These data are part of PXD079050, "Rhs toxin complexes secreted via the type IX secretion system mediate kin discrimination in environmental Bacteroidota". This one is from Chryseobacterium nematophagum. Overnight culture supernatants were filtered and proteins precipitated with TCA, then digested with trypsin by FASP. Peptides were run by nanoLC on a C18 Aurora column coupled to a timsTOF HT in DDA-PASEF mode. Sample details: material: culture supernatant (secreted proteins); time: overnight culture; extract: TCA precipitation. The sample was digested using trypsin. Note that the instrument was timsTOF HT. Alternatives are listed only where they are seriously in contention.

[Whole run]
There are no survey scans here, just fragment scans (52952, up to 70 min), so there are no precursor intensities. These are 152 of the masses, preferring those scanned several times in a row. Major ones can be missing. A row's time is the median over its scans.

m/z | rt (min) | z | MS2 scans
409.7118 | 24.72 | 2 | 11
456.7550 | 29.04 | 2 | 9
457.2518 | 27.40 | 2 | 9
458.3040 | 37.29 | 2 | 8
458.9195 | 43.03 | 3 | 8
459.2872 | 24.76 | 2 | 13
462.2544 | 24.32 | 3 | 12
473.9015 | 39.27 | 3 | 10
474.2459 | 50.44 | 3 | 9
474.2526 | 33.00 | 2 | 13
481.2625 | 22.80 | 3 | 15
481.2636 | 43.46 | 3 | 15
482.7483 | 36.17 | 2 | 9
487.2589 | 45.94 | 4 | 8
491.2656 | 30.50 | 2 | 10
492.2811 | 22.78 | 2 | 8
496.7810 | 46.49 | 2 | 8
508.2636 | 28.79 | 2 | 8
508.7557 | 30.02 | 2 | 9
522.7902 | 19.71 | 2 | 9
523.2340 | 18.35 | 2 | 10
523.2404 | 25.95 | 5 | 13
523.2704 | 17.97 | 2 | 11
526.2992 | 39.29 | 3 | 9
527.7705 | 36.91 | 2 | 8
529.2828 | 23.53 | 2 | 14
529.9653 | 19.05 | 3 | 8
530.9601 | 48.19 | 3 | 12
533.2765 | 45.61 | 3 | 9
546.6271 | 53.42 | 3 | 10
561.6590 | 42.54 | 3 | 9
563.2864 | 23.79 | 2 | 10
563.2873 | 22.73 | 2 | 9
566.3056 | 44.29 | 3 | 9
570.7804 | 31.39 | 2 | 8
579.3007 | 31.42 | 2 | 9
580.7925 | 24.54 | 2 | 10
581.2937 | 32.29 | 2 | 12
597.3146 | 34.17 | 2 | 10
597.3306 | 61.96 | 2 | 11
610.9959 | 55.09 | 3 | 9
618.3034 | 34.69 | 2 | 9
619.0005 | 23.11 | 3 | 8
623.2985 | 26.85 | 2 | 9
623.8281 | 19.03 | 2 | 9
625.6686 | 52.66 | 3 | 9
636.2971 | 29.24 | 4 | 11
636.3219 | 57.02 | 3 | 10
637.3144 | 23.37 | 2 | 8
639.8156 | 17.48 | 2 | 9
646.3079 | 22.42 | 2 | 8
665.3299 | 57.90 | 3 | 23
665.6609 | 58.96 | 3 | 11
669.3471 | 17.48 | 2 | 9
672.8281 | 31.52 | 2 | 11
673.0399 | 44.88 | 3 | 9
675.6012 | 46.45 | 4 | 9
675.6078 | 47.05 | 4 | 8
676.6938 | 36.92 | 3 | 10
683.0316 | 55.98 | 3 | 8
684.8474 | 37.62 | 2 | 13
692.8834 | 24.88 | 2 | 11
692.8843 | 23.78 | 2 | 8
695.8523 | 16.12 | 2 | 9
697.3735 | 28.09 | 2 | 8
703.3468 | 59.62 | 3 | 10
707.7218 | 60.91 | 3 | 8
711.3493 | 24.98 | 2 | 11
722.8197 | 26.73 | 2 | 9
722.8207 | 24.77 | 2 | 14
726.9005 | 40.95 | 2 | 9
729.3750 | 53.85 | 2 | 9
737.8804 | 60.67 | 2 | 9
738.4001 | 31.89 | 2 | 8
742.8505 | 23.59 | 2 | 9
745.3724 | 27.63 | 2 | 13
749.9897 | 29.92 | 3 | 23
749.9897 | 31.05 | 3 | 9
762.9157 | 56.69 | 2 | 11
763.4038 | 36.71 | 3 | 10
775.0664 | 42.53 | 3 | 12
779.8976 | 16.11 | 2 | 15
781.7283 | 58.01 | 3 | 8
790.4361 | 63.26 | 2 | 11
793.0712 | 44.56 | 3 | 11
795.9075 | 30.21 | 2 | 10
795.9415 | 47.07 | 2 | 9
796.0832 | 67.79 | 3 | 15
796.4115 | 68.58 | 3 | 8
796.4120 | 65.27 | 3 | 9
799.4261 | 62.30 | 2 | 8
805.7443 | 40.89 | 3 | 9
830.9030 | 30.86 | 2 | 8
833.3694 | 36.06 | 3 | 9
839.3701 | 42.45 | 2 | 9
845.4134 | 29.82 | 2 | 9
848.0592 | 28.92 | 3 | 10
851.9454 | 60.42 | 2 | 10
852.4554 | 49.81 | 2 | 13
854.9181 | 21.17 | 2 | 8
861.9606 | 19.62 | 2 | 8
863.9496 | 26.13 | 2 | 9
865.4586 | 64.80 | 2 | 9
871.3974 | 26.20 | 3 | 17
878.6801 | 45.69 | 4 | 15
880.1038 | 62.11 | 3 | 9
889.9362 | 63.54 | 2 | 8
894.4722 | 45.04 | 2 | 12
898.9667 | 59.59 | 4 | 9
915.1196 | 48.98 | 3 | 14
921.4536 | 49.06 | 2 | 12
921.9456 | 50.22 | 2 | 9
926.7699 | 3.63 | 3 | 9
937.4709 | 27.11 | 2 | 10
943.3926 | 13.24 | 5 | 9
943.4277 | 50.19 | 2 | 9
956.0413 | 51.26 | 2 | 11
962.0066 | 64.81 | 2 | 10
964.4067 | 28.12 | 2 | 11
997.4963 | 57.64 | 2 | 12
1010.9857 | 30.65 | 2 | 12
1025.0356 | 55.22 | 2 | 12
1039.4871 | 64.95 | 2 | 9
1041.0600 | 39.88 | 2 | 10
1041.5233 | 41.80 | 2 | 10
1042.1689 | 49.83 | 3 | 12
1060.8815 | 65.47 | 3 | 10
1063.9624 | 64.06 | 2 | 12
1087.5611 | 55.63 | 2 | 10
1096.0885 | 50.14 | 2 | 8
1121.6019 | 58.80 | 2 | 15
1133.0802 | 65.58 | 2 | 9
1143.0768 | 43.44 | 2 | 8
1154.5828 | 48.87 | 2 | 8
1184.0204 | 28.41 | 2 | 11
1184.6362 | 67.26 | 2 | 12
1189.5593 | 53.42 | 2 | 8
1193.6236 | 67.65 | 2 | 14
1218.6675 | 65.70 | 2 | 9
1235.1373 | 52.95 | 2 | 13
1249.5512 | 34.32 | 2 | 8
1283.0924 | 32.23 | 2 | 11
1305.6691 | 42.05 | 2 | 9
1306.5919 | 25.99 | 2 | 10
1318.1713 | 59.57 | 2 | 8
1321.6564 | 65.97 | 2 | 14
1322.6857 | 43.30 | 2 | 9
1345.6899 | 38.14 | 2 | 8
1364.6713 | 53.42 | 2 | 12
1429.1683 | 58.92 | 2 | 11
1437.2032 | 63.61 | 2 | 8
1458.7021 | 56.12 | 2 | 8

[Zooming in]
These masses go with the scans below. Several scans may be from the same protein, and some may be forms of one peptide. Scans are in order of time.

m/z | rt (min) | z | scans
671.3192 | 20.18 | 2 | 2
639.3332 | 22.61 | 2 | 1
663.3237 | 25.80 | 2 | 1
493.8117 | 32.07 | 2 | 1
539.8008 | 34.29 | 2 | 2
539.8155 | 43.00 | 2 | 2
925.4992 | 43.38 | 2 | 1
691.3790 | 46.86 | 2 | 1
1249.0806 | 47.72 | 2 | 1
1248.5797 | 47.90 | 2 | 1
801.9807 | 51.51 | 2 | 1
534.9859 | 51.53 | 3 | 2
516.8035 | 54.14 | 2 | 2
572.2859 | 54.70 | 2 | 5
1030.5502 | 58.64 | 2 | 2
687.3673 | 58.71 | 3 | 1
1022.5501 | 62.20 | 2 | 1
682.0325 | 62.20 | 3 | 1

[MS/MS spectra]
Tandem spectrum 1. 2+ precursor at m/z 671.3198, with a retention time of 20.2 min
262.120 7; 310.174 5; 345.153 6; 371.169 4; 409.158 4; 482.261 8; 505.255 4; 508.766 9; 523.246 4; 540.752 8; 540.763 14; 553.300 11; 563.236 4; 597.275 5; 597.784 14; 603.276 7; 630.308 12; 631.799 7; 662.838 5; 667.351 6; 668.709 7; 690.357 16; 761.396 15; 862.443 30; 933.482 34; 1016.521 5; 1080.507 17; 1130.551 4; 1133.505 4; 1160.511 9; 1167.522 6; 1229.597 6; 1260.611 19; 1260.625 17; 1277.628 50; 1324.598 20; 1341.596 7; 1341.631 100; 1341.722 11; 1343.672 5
Peptide call: FNM[+15.9949]ATAHATAYK
Estimated confidence: confident, 99%
From: Carboxymuconolactone decarboxylase family protein (D1632_15040, A0A3M7LA27)
Fragment matches:
- 262.120: b2+
- 310.174: y2+
- 409.158: b3+
- 482.261: y4+
- 508.766: y10-CH4SO++
- 540.763: y10++
- 553.300: y5+
- 563.236: b5-H2O+
- 597.784: y11++
- 690.357: y6+
- 761.396: y7+
- 862.443: y8+
- 933.482: y9+
- 1016.521: y10-CH4SO+
- 1080.507: y10+
- 1341.631: precursor+

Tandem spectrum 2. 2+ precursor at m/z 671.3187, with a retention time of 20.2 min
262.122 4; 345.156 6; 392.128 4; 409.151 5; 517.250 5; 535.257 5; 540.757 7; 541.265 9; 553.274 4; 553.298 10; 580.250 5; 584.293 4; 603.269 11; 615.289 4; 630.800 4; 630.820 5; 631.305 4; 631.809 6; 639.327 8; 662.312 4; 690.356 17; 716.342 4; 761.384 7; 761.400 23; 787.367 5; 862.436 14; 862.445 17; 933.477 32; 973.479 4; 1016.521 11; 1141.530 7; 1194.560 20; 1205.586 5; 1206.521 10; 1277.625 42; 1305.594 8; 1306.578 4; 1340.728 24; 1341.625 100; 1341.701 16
The same precursor as scan 1 and at about the same time. The peaks in common include scan 1's b2+, b3+, y5+, y6+, y7+, y8+, y9+ and y10++.
Peptide call: FNM[+15.9949]ATAHATAYK
Estimated confidence: confident, 99%
From: Carboxymuconolactone decarboxylase family protein (D1632_15040, A0A3M7LA27)
Fragment matches:
- 262.122: b2+
- 345.156: b3-CH4SO+
- 392.128: b3-NH3+
- 409.151: b3+
- 540.757: y10++
- 553.298: y5+
- 662.312: precursor-H2O++
- 690.356: y6+
- 761.400: y7+
- 862.445: y8+
- 933.477: y9+
- 1016.521: y10-CH4SO+
- 1194.560: y11+
- 1341.625: precursor+

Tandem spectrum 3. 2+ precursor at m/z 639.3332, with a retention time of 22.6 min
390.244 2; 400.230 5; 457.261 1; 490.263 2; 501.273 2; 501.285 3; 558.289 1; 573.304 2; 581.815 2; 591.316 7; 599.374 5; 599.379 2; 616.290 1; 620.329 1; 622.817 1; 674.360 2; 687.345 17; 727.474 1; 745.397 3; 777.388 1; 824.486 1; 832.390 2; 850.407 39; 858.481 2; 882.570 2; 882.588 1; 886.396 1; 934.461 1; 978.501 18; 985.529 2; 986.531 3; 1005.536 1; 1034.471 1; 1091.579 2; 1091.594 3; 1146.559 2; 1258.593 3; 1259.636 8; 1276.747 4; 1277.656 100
Peptide call: DALKYGETPQR
Estimated confidence: confident, 99%
From: Carboxymuconolactone decarboxylase family protein (D1632_15040, A0A3M7LA27)
Fragment matches:
- 400.230: y3+
- 501.273: y4+
- 573.304: b5-H2O+
- 581.815: y10++
- 591.316: b5+
- 687.345: y6+
- 777.388: b7+
- 832.390: y7-H2O+
- 850.407: y7+
- 978.501: y8+
- 1091.579: y9+
- 1277.656: precursor+

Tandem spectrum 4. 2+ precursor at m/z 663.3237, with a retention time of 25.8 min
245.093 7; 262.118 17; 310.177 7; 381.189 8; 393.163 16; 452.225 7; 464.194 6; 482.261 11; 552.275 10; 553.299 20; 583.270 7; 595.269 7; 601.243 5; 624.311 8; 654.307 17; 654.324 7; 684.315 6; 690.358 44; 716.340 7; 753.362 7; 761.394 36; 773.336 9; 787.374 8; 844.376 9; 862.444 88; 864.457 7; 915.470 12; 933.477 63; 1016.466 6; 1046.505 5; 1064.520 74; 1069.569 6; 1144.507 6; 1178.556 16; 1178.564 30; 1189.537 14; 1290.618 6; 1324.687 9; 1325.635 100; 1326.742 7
Relative to scan 2, the neutral mass is about 15.99 Da lighter. Recurring here: scan 2's b2+, y5+, y6+, y7+, y8+ and y9+. Moved by the same mass: scan 2's b3+ to 393.163, y11+ to 1178.564.
Peptide call: FNMATAHATAYK
Estimated confidence: confident, 99%
From: Carboxymuconolactone decarboxylase family protein (D1632_15040, A0A3M7LA27)
Fragment matches:
- 245.093: b2-NH3+
- 262.118: b2+
- 310.177: y2+
- 381.189: int ATAH
- 393.163: b3+
- 464.194: b4+
- 482.261: y4+
- 553.299: y5+
- 654.307: precursor-H2O++
- 690.358: y6+
- 761.394: y7+
- 773.336: b7+
- 844.376: b8+
- 862.444: y8+
- 915.470: y9-H2O+
- 933.477: y9+
- 1016.466: b10+
- 1046.505: y10-H2O+
- 1064.520: y10+
- 1178.564: y11+
- 1325.635: precursor+

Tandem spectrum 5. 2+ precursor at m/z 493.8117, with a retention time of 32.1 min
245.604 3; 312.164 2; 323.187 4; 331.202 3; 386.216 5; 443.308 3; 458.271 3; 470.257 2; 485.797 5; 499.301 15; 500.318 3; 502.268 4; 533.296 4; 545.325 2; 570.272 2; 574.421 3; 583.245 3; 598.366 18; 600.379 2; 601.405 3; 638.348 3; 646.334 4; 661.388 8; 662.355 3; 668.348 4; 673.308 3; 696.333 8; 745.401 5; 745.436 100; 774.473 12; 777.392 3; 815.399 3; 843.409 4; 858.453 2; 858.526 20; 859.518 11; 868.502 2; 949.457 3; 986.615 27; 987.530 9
Peptide call: KIFVIGGPR
Estimated confidence: confident, 99%
From: Cytidine deaminase (D1631_07635, A0A3M7LB45)
Fragment matches:
- 312.164: y3-NH3+
- 386.216: y4+
- 499.301: y5+
- 598.366: y6+
- 601.405: b5+
- 745.436: y7+
- 858.526: y8+
- 986.615: precursor+

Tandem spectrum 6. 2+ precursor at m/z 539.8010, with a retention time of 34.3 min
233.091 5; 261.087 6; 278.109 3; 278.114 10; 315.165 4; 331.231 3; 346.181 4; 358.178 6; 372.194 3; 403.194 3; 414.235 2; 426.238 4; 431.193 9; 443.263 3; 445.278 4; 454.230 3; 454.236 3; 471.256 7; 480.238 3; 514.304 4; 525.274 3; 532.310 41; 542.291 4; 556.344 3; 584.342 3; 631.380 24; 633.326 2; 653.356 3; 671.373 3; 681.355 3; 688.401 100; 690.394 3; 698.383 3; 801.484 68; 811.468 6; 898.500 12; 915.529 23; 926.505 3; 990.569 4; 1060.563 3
Peptide call: YNLGVSNLAK
Estimated confidence: confident, 99%
From: PorT family protein (D1632_11950, A0A3M7L8J1)
Fragment matches:
- 261.087: b2-NH3+
- 278.114: b2+
- 315.165: int SNL
- 331.231: y3+
- 414.235: int VSNL
- 431.193: b4-NH3+
- 445.278: y4+
- 514.304: y5-H2O+
- 532.310: y5+
- 631.380: y6+
- 671.373: y7-NH3+
- 688.401: y7+
- 801.484: y8+
- 898.500: y9-NH3+
- 915.529: y9+

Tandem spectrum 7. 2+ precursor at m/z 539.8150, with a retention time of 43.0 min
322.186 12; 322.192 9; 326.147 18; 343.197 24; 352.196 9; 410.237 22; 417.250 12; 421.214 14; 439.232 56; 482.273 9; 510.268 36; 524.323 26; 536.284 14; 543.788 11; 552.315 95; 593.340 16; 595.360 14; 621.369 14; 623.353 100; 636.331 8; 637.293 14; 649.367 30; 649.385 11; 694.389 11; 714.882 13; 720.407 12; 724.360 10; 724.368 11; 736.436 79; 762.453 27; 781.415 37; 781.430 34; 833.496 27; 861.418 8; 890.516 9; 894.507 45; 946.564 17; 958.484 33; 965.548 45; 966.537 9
Peptide call: IAISTHLPIGG
Estimated confidence: confident, 99%
From: Carboxymuconolactone decarboxylase family protein (D1632_15040, A0A3M7LA27)
Fragment matches:
- 326.147: int STH
- 343.197: y4+
- 352.196: int THL
- 417.250: b8++
- 439.232: int ISTH
- 593.340: y6+
- 595.360: a6+
- 623.353: b6+
- 694.389: y7+
- 736.436: b7+
- 781.415: y8+
- 833.496: b8+
- 894.507: y9+
- 946.564: b9+
- 965.548: y10+

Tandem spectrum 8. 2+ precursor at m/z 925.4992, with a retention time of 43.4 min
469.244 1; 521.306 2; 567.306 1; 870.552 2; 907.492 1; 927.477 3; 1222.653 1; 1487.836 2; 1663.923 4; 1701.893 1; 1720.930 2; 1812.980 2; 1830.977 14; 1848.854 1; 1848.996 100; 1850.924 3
Peptide call: EGPGKVTNSFAQIGIGFK
Estimated confidence: possible, 60%
From: PorT family protein (D1632_11950, A0A3M7L8J1), if the peptide is right
Fragment matches:
- 469.244: b5+
- 521.306: y5+
- 1663.923: y16+
- 1720.930: y17+

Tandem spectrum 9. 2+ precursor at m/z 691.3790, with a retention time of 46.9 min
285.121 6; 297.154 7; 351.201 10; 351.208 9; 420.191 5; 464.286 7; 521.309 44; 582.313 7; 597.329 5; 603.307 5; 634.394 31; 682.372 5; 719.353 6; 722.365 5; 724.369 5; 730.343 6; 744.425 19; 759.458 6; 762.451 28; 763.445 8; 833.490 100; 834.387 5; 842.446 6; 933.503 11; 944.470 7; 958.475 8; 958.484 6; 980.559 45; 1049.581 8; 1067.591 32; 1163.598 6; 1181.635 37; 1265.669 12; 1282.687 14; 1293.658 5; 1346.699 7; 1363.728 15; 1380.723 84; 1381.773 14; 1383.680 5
Peptide call: VTNSFAQIGIGFK
Estimated confidence: confident, 99%
From: PorT family protein (D1632_11950, A0A3M7L8J1)
Fragment matches:
- 297.154: b3-H2O+
- 351.201: y3+
- 420.191: int NSFA
- 464.286: y4+
- 521.309: y5+
- 582.313: y11-H2O++
- 634.394: y6+
- 682.372: precursor-H2O++
- 762.451: y7+
- 833.490: y8+
- 980.559: y9+
- 1049.581: y10-H2O+
- 1067.591: y10+
- 1181.635: y11+
- 1282.687: y12+

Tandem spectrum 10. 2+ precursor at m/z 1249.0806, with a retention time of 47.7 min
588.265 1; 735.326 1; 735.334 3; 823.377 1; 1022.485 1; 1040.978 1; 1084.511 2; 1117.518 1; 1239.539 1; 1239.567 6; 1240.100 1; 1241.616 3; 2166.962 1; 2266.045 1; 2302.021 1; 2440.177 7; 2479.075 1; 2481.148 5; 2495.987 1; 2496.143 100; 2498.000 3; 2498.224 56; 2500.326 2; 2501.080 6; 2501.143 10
Peptide call: TEVSGNFPEGVEVEAQDGEFDIK selected as M+1
Estimated confidence: probable, 90%
From: PorT family protein (D1632_11950, A0A3M7L8J1)
Fragment matches:
- 588.265: b6+
- 735.334: b7+
- 823.377: y7+
- 1022.485: y9+
- 1117.518: b11+
- 1239.567: precursor-H2O++
- 2166.962: y20+
- 2266.045: y21+
- 2496.143: precursor+

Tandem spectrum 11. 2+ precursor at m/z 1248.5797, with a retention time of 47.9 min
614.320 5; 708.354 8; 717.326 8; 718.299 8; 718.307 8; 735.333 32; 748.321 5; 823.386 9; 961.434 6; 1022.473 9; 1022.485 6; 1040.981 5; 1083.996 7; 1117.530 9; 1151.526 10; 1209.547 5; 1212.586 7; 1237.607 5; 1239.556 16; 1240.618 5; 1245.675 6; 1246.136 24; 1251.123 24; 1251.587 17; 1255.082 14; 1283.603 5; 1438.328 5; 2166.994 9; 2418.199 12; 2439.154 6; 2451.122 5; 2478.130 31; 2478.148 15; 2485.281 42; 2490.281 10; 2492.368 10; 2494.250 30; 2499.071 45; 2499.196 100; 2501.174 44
Peptide call: TEVSGNFPEGVEVEAQDGEFDIK
Estimated confidence: probable, 90%
From: PorT family protein (D1632_11950, A0A3M7L8J1)
Fragment matches:
- 708.354: y6+
- 717.326: b7-H2O+
- 718.307: b7-NH3+
- 735.333: b7+
- 823.386: y7+
- 961.434: b9+
- 1022.485: y9+
- 1083.996: y20++
- 1117.530: b11+
- 1151.526: y10+
- 1239.556: precursor-H2O++
- 2166.994: y20+

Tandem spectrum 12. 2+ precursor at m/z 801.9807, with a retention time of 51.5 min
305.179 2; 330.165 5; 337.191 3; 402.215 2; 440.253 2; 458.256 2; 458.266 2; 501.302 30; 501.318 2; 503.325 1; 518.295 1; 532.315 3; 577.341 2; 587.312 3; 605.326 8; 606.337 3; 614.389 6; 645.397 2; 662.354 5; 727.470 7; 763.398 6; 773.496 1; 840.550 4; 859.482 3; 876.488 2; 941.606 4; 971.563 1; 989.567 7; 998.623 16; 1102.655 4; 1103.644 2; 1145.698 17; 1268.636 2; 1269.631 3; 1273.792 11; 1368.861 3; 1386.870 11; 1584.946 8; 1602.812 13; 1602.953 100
Peptide call: SELKFGTLLIPVSAK
Estimated confidence: confident, 99%
From: PorT family protein (D1632_11950, A0A3M7L8J1)
Fragment matches:
- 305.179: y3+
- 330.165: b3+
- 440.253: b4-H2O+
- 458.256: b4+
- 501.302: y5+
- 518.295: int ELKF
- 587.312: b5-H2O+
- 605.326: b5+
- 614.389: y6+
- 662.354: b6+
- 727.470: y7+
- 763.398: b7+
- 840.550: y8+
- 876.488: b8+
- 941.606: y9+
- 971.563: b9-H2O+
- 989.567: b9+
- 998.623: y10+
- 1102.655: b10+
- 1145.698: y11+
- 1273.792: y12+
- 1368.861: y13-H2O+
- 1386.870: y13+
- 1602.953: precursor+

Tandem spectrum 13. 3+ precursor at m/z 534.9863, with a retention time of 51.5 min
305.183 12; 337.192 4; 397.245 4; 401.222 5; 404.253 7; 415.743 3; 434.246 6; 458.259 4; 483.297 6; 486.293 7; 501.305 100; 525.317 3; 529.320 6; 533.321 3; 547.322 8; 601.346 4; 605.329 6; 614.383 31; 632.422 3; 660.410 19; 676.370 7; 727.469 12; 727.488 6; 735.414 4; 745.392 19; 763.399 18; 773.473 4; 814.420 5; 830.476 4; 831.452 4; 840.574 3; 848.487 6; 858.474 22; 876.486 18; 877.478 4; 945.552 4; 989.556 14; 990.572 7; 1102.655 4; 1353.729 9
The same neutral mass as scan 12, at another charge and at about the same time. Recurring here: that scan's b7+, b8+, b9+, b10+, y3+, y5+, y6+ and y7+.
Peptide call: SELKFGTLLIPVSAK
Estimated confidence: confident, 99%
From: PorT family protein (D1632_11950, A0A3M7L8J1)
Fragment matches:
- 305.183: y3+
- 397.245: int IPVS
- 404.253: y4+
- 458.259: b4+
- 483.297: y5-H2O+
- 501.305: y5+
- 529.320: precursor-NH3+++
- 605.329: b5+
- 614.383: y6+
- 727.469: y7+
- 745.392: b7-H2O+
- 763.399: b7+
- 848.487: a8+
- 858.474: b8-H2O+
- 876.486: b8+
- 989.556: b9+
- 1102.655: b10+

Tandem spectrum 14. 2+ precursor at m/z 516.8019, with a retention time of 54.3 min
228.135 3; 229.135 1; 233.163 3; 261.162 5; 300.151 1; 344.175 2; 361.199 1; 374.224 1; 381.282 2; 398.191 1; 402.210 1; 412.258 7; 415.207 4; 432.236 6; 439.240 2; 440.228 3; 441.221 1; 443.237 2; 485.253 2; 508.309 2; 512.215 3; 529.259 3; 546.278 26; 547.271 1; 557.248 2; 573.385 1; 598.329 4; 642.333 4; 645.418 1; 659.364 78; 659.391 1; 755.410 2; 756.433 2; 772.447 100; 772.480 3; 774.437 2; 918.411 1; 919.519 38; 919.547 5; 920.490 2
Peptide call: IFLLNAWR
Estimated confidence: confident, 99%
From: Carboxymuconolactone decarboxylase family protein (D1632_15040, A0A3M7LA27)
Fragment matches:
- 228.135: int LN
- 233.163: a2+
- 261.162: b2+
- 344.175: y2-NH3+
- 361.199: y2+
- 412.258: int LLNA
- 415.207: y3-NH3+
- 432.236: y3+
- 485.253: int LNAW
- 546.278: y4+
- 642.333: y5-NH3+
- 659.364: y5+
- 772.447: y6+
- 919.519: y7+

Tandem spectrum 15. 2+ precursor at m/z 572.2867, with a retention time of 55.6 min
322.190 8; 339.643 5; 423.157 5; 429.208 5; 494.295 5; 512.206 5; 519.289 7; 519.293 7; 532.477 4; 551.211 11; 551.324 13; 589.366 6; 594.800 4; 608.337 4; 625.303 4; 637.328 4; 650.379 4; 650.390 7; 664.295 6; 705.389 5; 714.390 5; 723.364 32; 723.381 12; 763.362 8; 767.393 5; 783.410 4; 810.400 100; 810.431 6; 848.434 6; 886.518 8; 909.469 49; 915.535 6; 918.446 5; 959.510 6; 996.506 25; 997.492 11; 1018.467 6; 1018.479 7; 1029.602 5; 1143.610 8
Peptide call: none found

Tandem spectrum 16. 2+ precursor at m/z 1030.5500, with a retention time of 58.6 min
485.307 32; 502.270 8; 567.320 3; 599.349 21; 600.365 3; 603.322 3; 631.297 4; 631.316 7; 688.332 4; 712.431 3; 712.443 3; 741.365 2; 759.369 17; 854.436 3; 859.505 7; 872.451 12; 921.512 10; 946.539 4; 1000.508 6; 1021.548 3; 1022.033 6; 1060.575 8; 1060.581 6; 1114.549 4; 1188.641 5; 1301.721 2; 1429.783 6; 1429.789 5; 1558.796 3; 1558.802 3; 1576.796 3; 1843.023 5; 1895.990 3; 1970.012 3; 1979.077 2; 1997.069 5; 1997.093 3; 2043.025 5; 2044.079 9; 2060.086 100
Peptide call: AM[+15.9949]LGLEGALQNSFLNPLQK
Estimated confidence: confident, 99%
From: Carboxymuconolactone decarboxylase family protein (D1632_15040, A0A3M7LA27)
Fragment matches:
- 485.307: y4+
- 502.270: b5+
- 599.349: y5+
- 631.316: b6+
- 688.332: b7+
- 712.431: y6+
- 741.365: b8-H2O+
- 759.369: b8+
- 854.436: b9-H2O+
- 859.505: y7+
- 872.451: b9+
- 921.512: y17++
- 946.539: y8+
- 1000.508: b10+
- 1021.548: precursor-H2O++
- 1022.033: precursor-NH3++
- 1060.581: y9+
- 1114.549: b11+
- 1188.641: y10+
- 1301.721: y11+
- 1429.783: y13+
- 1558.802: y14+
- 1895.990: b18-H2O+
- 2060.086: precursor+

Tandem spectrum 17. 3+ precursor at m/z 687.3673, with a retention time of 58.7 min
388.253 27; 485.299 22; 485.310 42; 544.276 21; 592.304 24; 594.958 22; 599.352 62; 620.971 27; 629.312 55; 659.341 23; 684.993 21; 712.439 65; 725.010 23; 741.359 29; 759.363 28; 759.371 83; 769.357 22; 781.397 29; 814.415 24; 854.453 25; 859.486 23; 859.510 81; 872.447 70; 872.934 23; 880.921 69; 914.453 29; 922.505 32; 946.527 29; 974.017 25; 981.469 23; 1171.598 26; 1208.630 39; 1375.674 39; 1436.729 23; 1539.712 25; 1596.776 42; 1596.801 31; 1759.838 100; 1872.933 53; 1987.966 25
The same neutral mass as scan 16, at another charge and at about the same time. Shared peaks include that scan's b8+, b9+, y4+, y5+, y6+, y7+ and y8+.
Peptide call: AM[+15.9949]LGLEGALQNSFLNPLQK
Estimated confidence: probable, 90%
From: Carboxymuconolactone decarboxylase family protein (D1632_15040, A0A3M7LA27)
Fragment matches:
- 388.253: y3+
- 485.310: y4+
- 599.352: y5+
- 712.439: y6+
- 741.359: b8-H2O+
- 759.371: b8+
- 854.453: b9-H2O+
- 859.510: y7+
- 872.447: b9+
- 946.527: y8+
- 1171.598: y10-NH3+

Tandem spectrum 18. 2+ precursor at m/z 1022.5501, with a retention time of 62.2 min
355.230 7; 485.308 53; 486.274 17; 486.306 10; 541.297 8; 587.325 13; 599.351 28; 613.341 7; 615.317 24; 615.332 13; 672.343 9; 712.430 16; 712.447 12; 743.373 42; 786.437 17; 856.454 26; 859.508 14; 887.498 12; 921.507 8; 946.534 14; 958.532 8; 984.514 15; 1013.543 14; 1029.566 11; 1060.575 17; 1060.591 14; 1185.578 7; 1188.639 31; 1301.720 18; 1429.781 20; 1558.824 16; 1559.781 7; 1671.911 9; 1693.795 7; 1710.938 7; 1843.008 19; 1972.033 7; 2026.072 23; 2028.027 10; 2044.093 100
Relative to scan 17, the neutral mass is about 15.99 Da lighter. The peaks in common include scan 17's y4+, y5+, y6+, y7+ and y8+. Shifted by that mass: scan 17's b8+ to 743.373, b9+ to 856.454.
Peptide call: AMLGLEGALQNSFLNPLQK
Estimated confidence: confident, 99%
From: Carboxymuconolactone decarboxylase family protein (D1632_15040, A0A3M7LA27)
Fragment matches:
- 485.308: y4+
- 486.274: b5+
- 587.325: a6+
- 599.351: y5+
- 615.317: b6+
- 672.343: b7+
- 712.430: y6+
- 743.373: b8+
- 856.454: b9+
- 859.508: y7+
- 921.507: y17++
- 946.534: y8+
- 984.514: b10+
- 1013.543: precursor-H2O++
- 1060.575: y9+
- 1185.578: b12+
- 1188.639: y10+
- 1301.720: y11+
- 1429.781: y13+
- 1558.824: y14+
- 1559.781: b15+
- 1671.911: y15+
- 1710.938: y16-H2O+
- 2044.093: precursor+

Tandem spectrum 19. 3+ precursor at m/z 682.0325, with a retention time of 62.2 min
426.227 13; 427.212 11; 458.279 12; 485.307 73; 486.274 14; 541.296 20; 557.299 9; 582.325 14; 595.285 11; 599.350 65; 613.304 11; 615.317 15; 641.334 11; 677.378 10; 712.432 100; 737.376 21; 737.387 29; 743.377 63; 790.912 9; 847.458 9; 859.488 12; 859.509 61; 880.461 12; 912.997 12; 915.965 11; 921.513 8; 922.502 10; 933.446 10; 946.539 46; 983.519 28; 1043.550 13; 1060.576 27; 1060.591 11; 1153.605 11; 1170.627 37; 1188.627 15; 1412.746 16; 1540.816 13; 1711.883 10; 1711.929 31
The same neutral mass as scan 18, at another charge and at about the same time. Recurring here: scan 18's y4+, y5+, y6+, y7+, y8+, y9+, y10+ and y17++.
Peptide call: AMLGLEGALQNSFLNPLQK
Estimated confidence: confident, 99%
From: Carboxymuconolactone decarboxylase family protein (D1632_15040, A0A3M7LA27)
Fragment matches:
- 458.279: a5+
- 485.307: y4+
- 486.274: b5+
- 582.325: y5-NH3+
- 599.350: y5+
- 615.317: b6+
- 712.432: y6+
- 743.377: b8+
- 859.509: y7+
- 912.997: y17-NH3++
- 921.513: y17++
- 946.539: y8+
- 1043.550: y9-NH3+
- 1060.576: y9+
- 1170.627: y10-H2O+
- 1188.627: y10+
- 1412.746: y13-NH3+
- 1540.816: y14-H2O+
- 1711.883: y16-NH3+

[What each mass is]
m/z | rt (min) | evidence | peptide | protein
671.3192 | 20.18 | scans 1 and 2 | FNM[+15.9949]ATAHATAYK | Carboxymuconolactone decarboxylase family protein (A0A3M7LA27)
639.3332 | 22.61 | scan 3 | DALKYGETPQR | Carboxymuconolactone decarboxylase family protein (A0A3M7LA27)
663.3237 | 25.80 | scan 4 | FNMATAHATAYK | Carboxymuconolactone decarboxylase family protein (A0A3M7LA27)
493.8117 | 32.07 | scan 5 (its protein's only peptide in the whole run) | KIFVIGGPR | Cytidine deaminase (A0A3M7LB45) (rests on one peptide)
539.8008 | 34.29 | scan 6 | YNLGVSNLAK | PorT family protein (A0A3M7L8J1)
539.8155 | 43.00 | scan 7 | IAISTHLPIGG | Carboxymuconolactone decarboxylase family protein (A0A3M7LA27)
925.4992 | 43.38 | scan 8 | EGPGKVTNSFAQIGIGFK (uncertain) | PorT family protein (A0A3M7L8J1), if the peptide is right
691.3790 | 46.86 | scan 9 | VTNSFAQIGIGFK | PorT family protein (A0A3M7L8J1)
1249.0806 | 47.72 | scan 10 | TEVSGNFPEGVEVEAQDGEFDIK selected as M+1 | PorT family protein (A0A3M7L8J1)
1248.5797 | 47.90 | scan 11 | TEVSGNFPEGVEVEAQDGEFDIK | PorT family protein (A0A3M7L8J1)
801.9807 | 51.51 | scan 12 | SELKFGTLLIPVSAK | PorT family protein (A0A3M7L8J1)
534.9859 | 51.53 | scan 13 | SELKFGTLLIPVSAK | PorT family protein (A0A3M7L8J1)
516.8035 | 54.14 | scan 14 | IFLLNAWR | Carboxymuconolactone decarboxylase family protein (A0A3M7LA27)
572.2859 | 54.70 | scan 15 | unknown | -
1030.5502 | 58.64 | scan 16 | AM[+15.9949]LGLEGALQNSFLNPLQK | Carboxymuconolactone decarboxylase family protein (A0A3M7LA27)
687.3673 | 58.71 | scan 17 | AM[+15.9949]LGLEGALQNSFLNPLQK | Carboxymuconolactone decarboxylase family protein (A0A3M7LA27)
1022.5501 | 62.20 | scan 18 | AMLGLEGALQNSFLNPLQK | Carboxymuconolactone decarboxylase family protein (A0A3M7LA27)
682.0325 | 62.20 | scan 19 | AMLGLEGALQNSFLNPLQK | Carboxymuconolactone decarboxylase family protein (A0A3M7LA27)

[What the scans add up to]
- Scans 1, 2, 3, 4, 7, 14, 16, 17, 18 and 19: 5 peptides of Carboxymuconolactone decarboxylase family protein (D1632_15040, A0A3M7LA27). These scans cover residues 5-35, 58-76 and 137-147 of its 147 residues.
- Scans 6, 9, 10, 11, 12 and 13: 4 peptides of PorT family protein (D1632_11950, A0A3M7L8J1). These scans cover residues 99-113, 138-160, 188-197 and 203-215 of its 219 residues. Scan 8 may belong here too.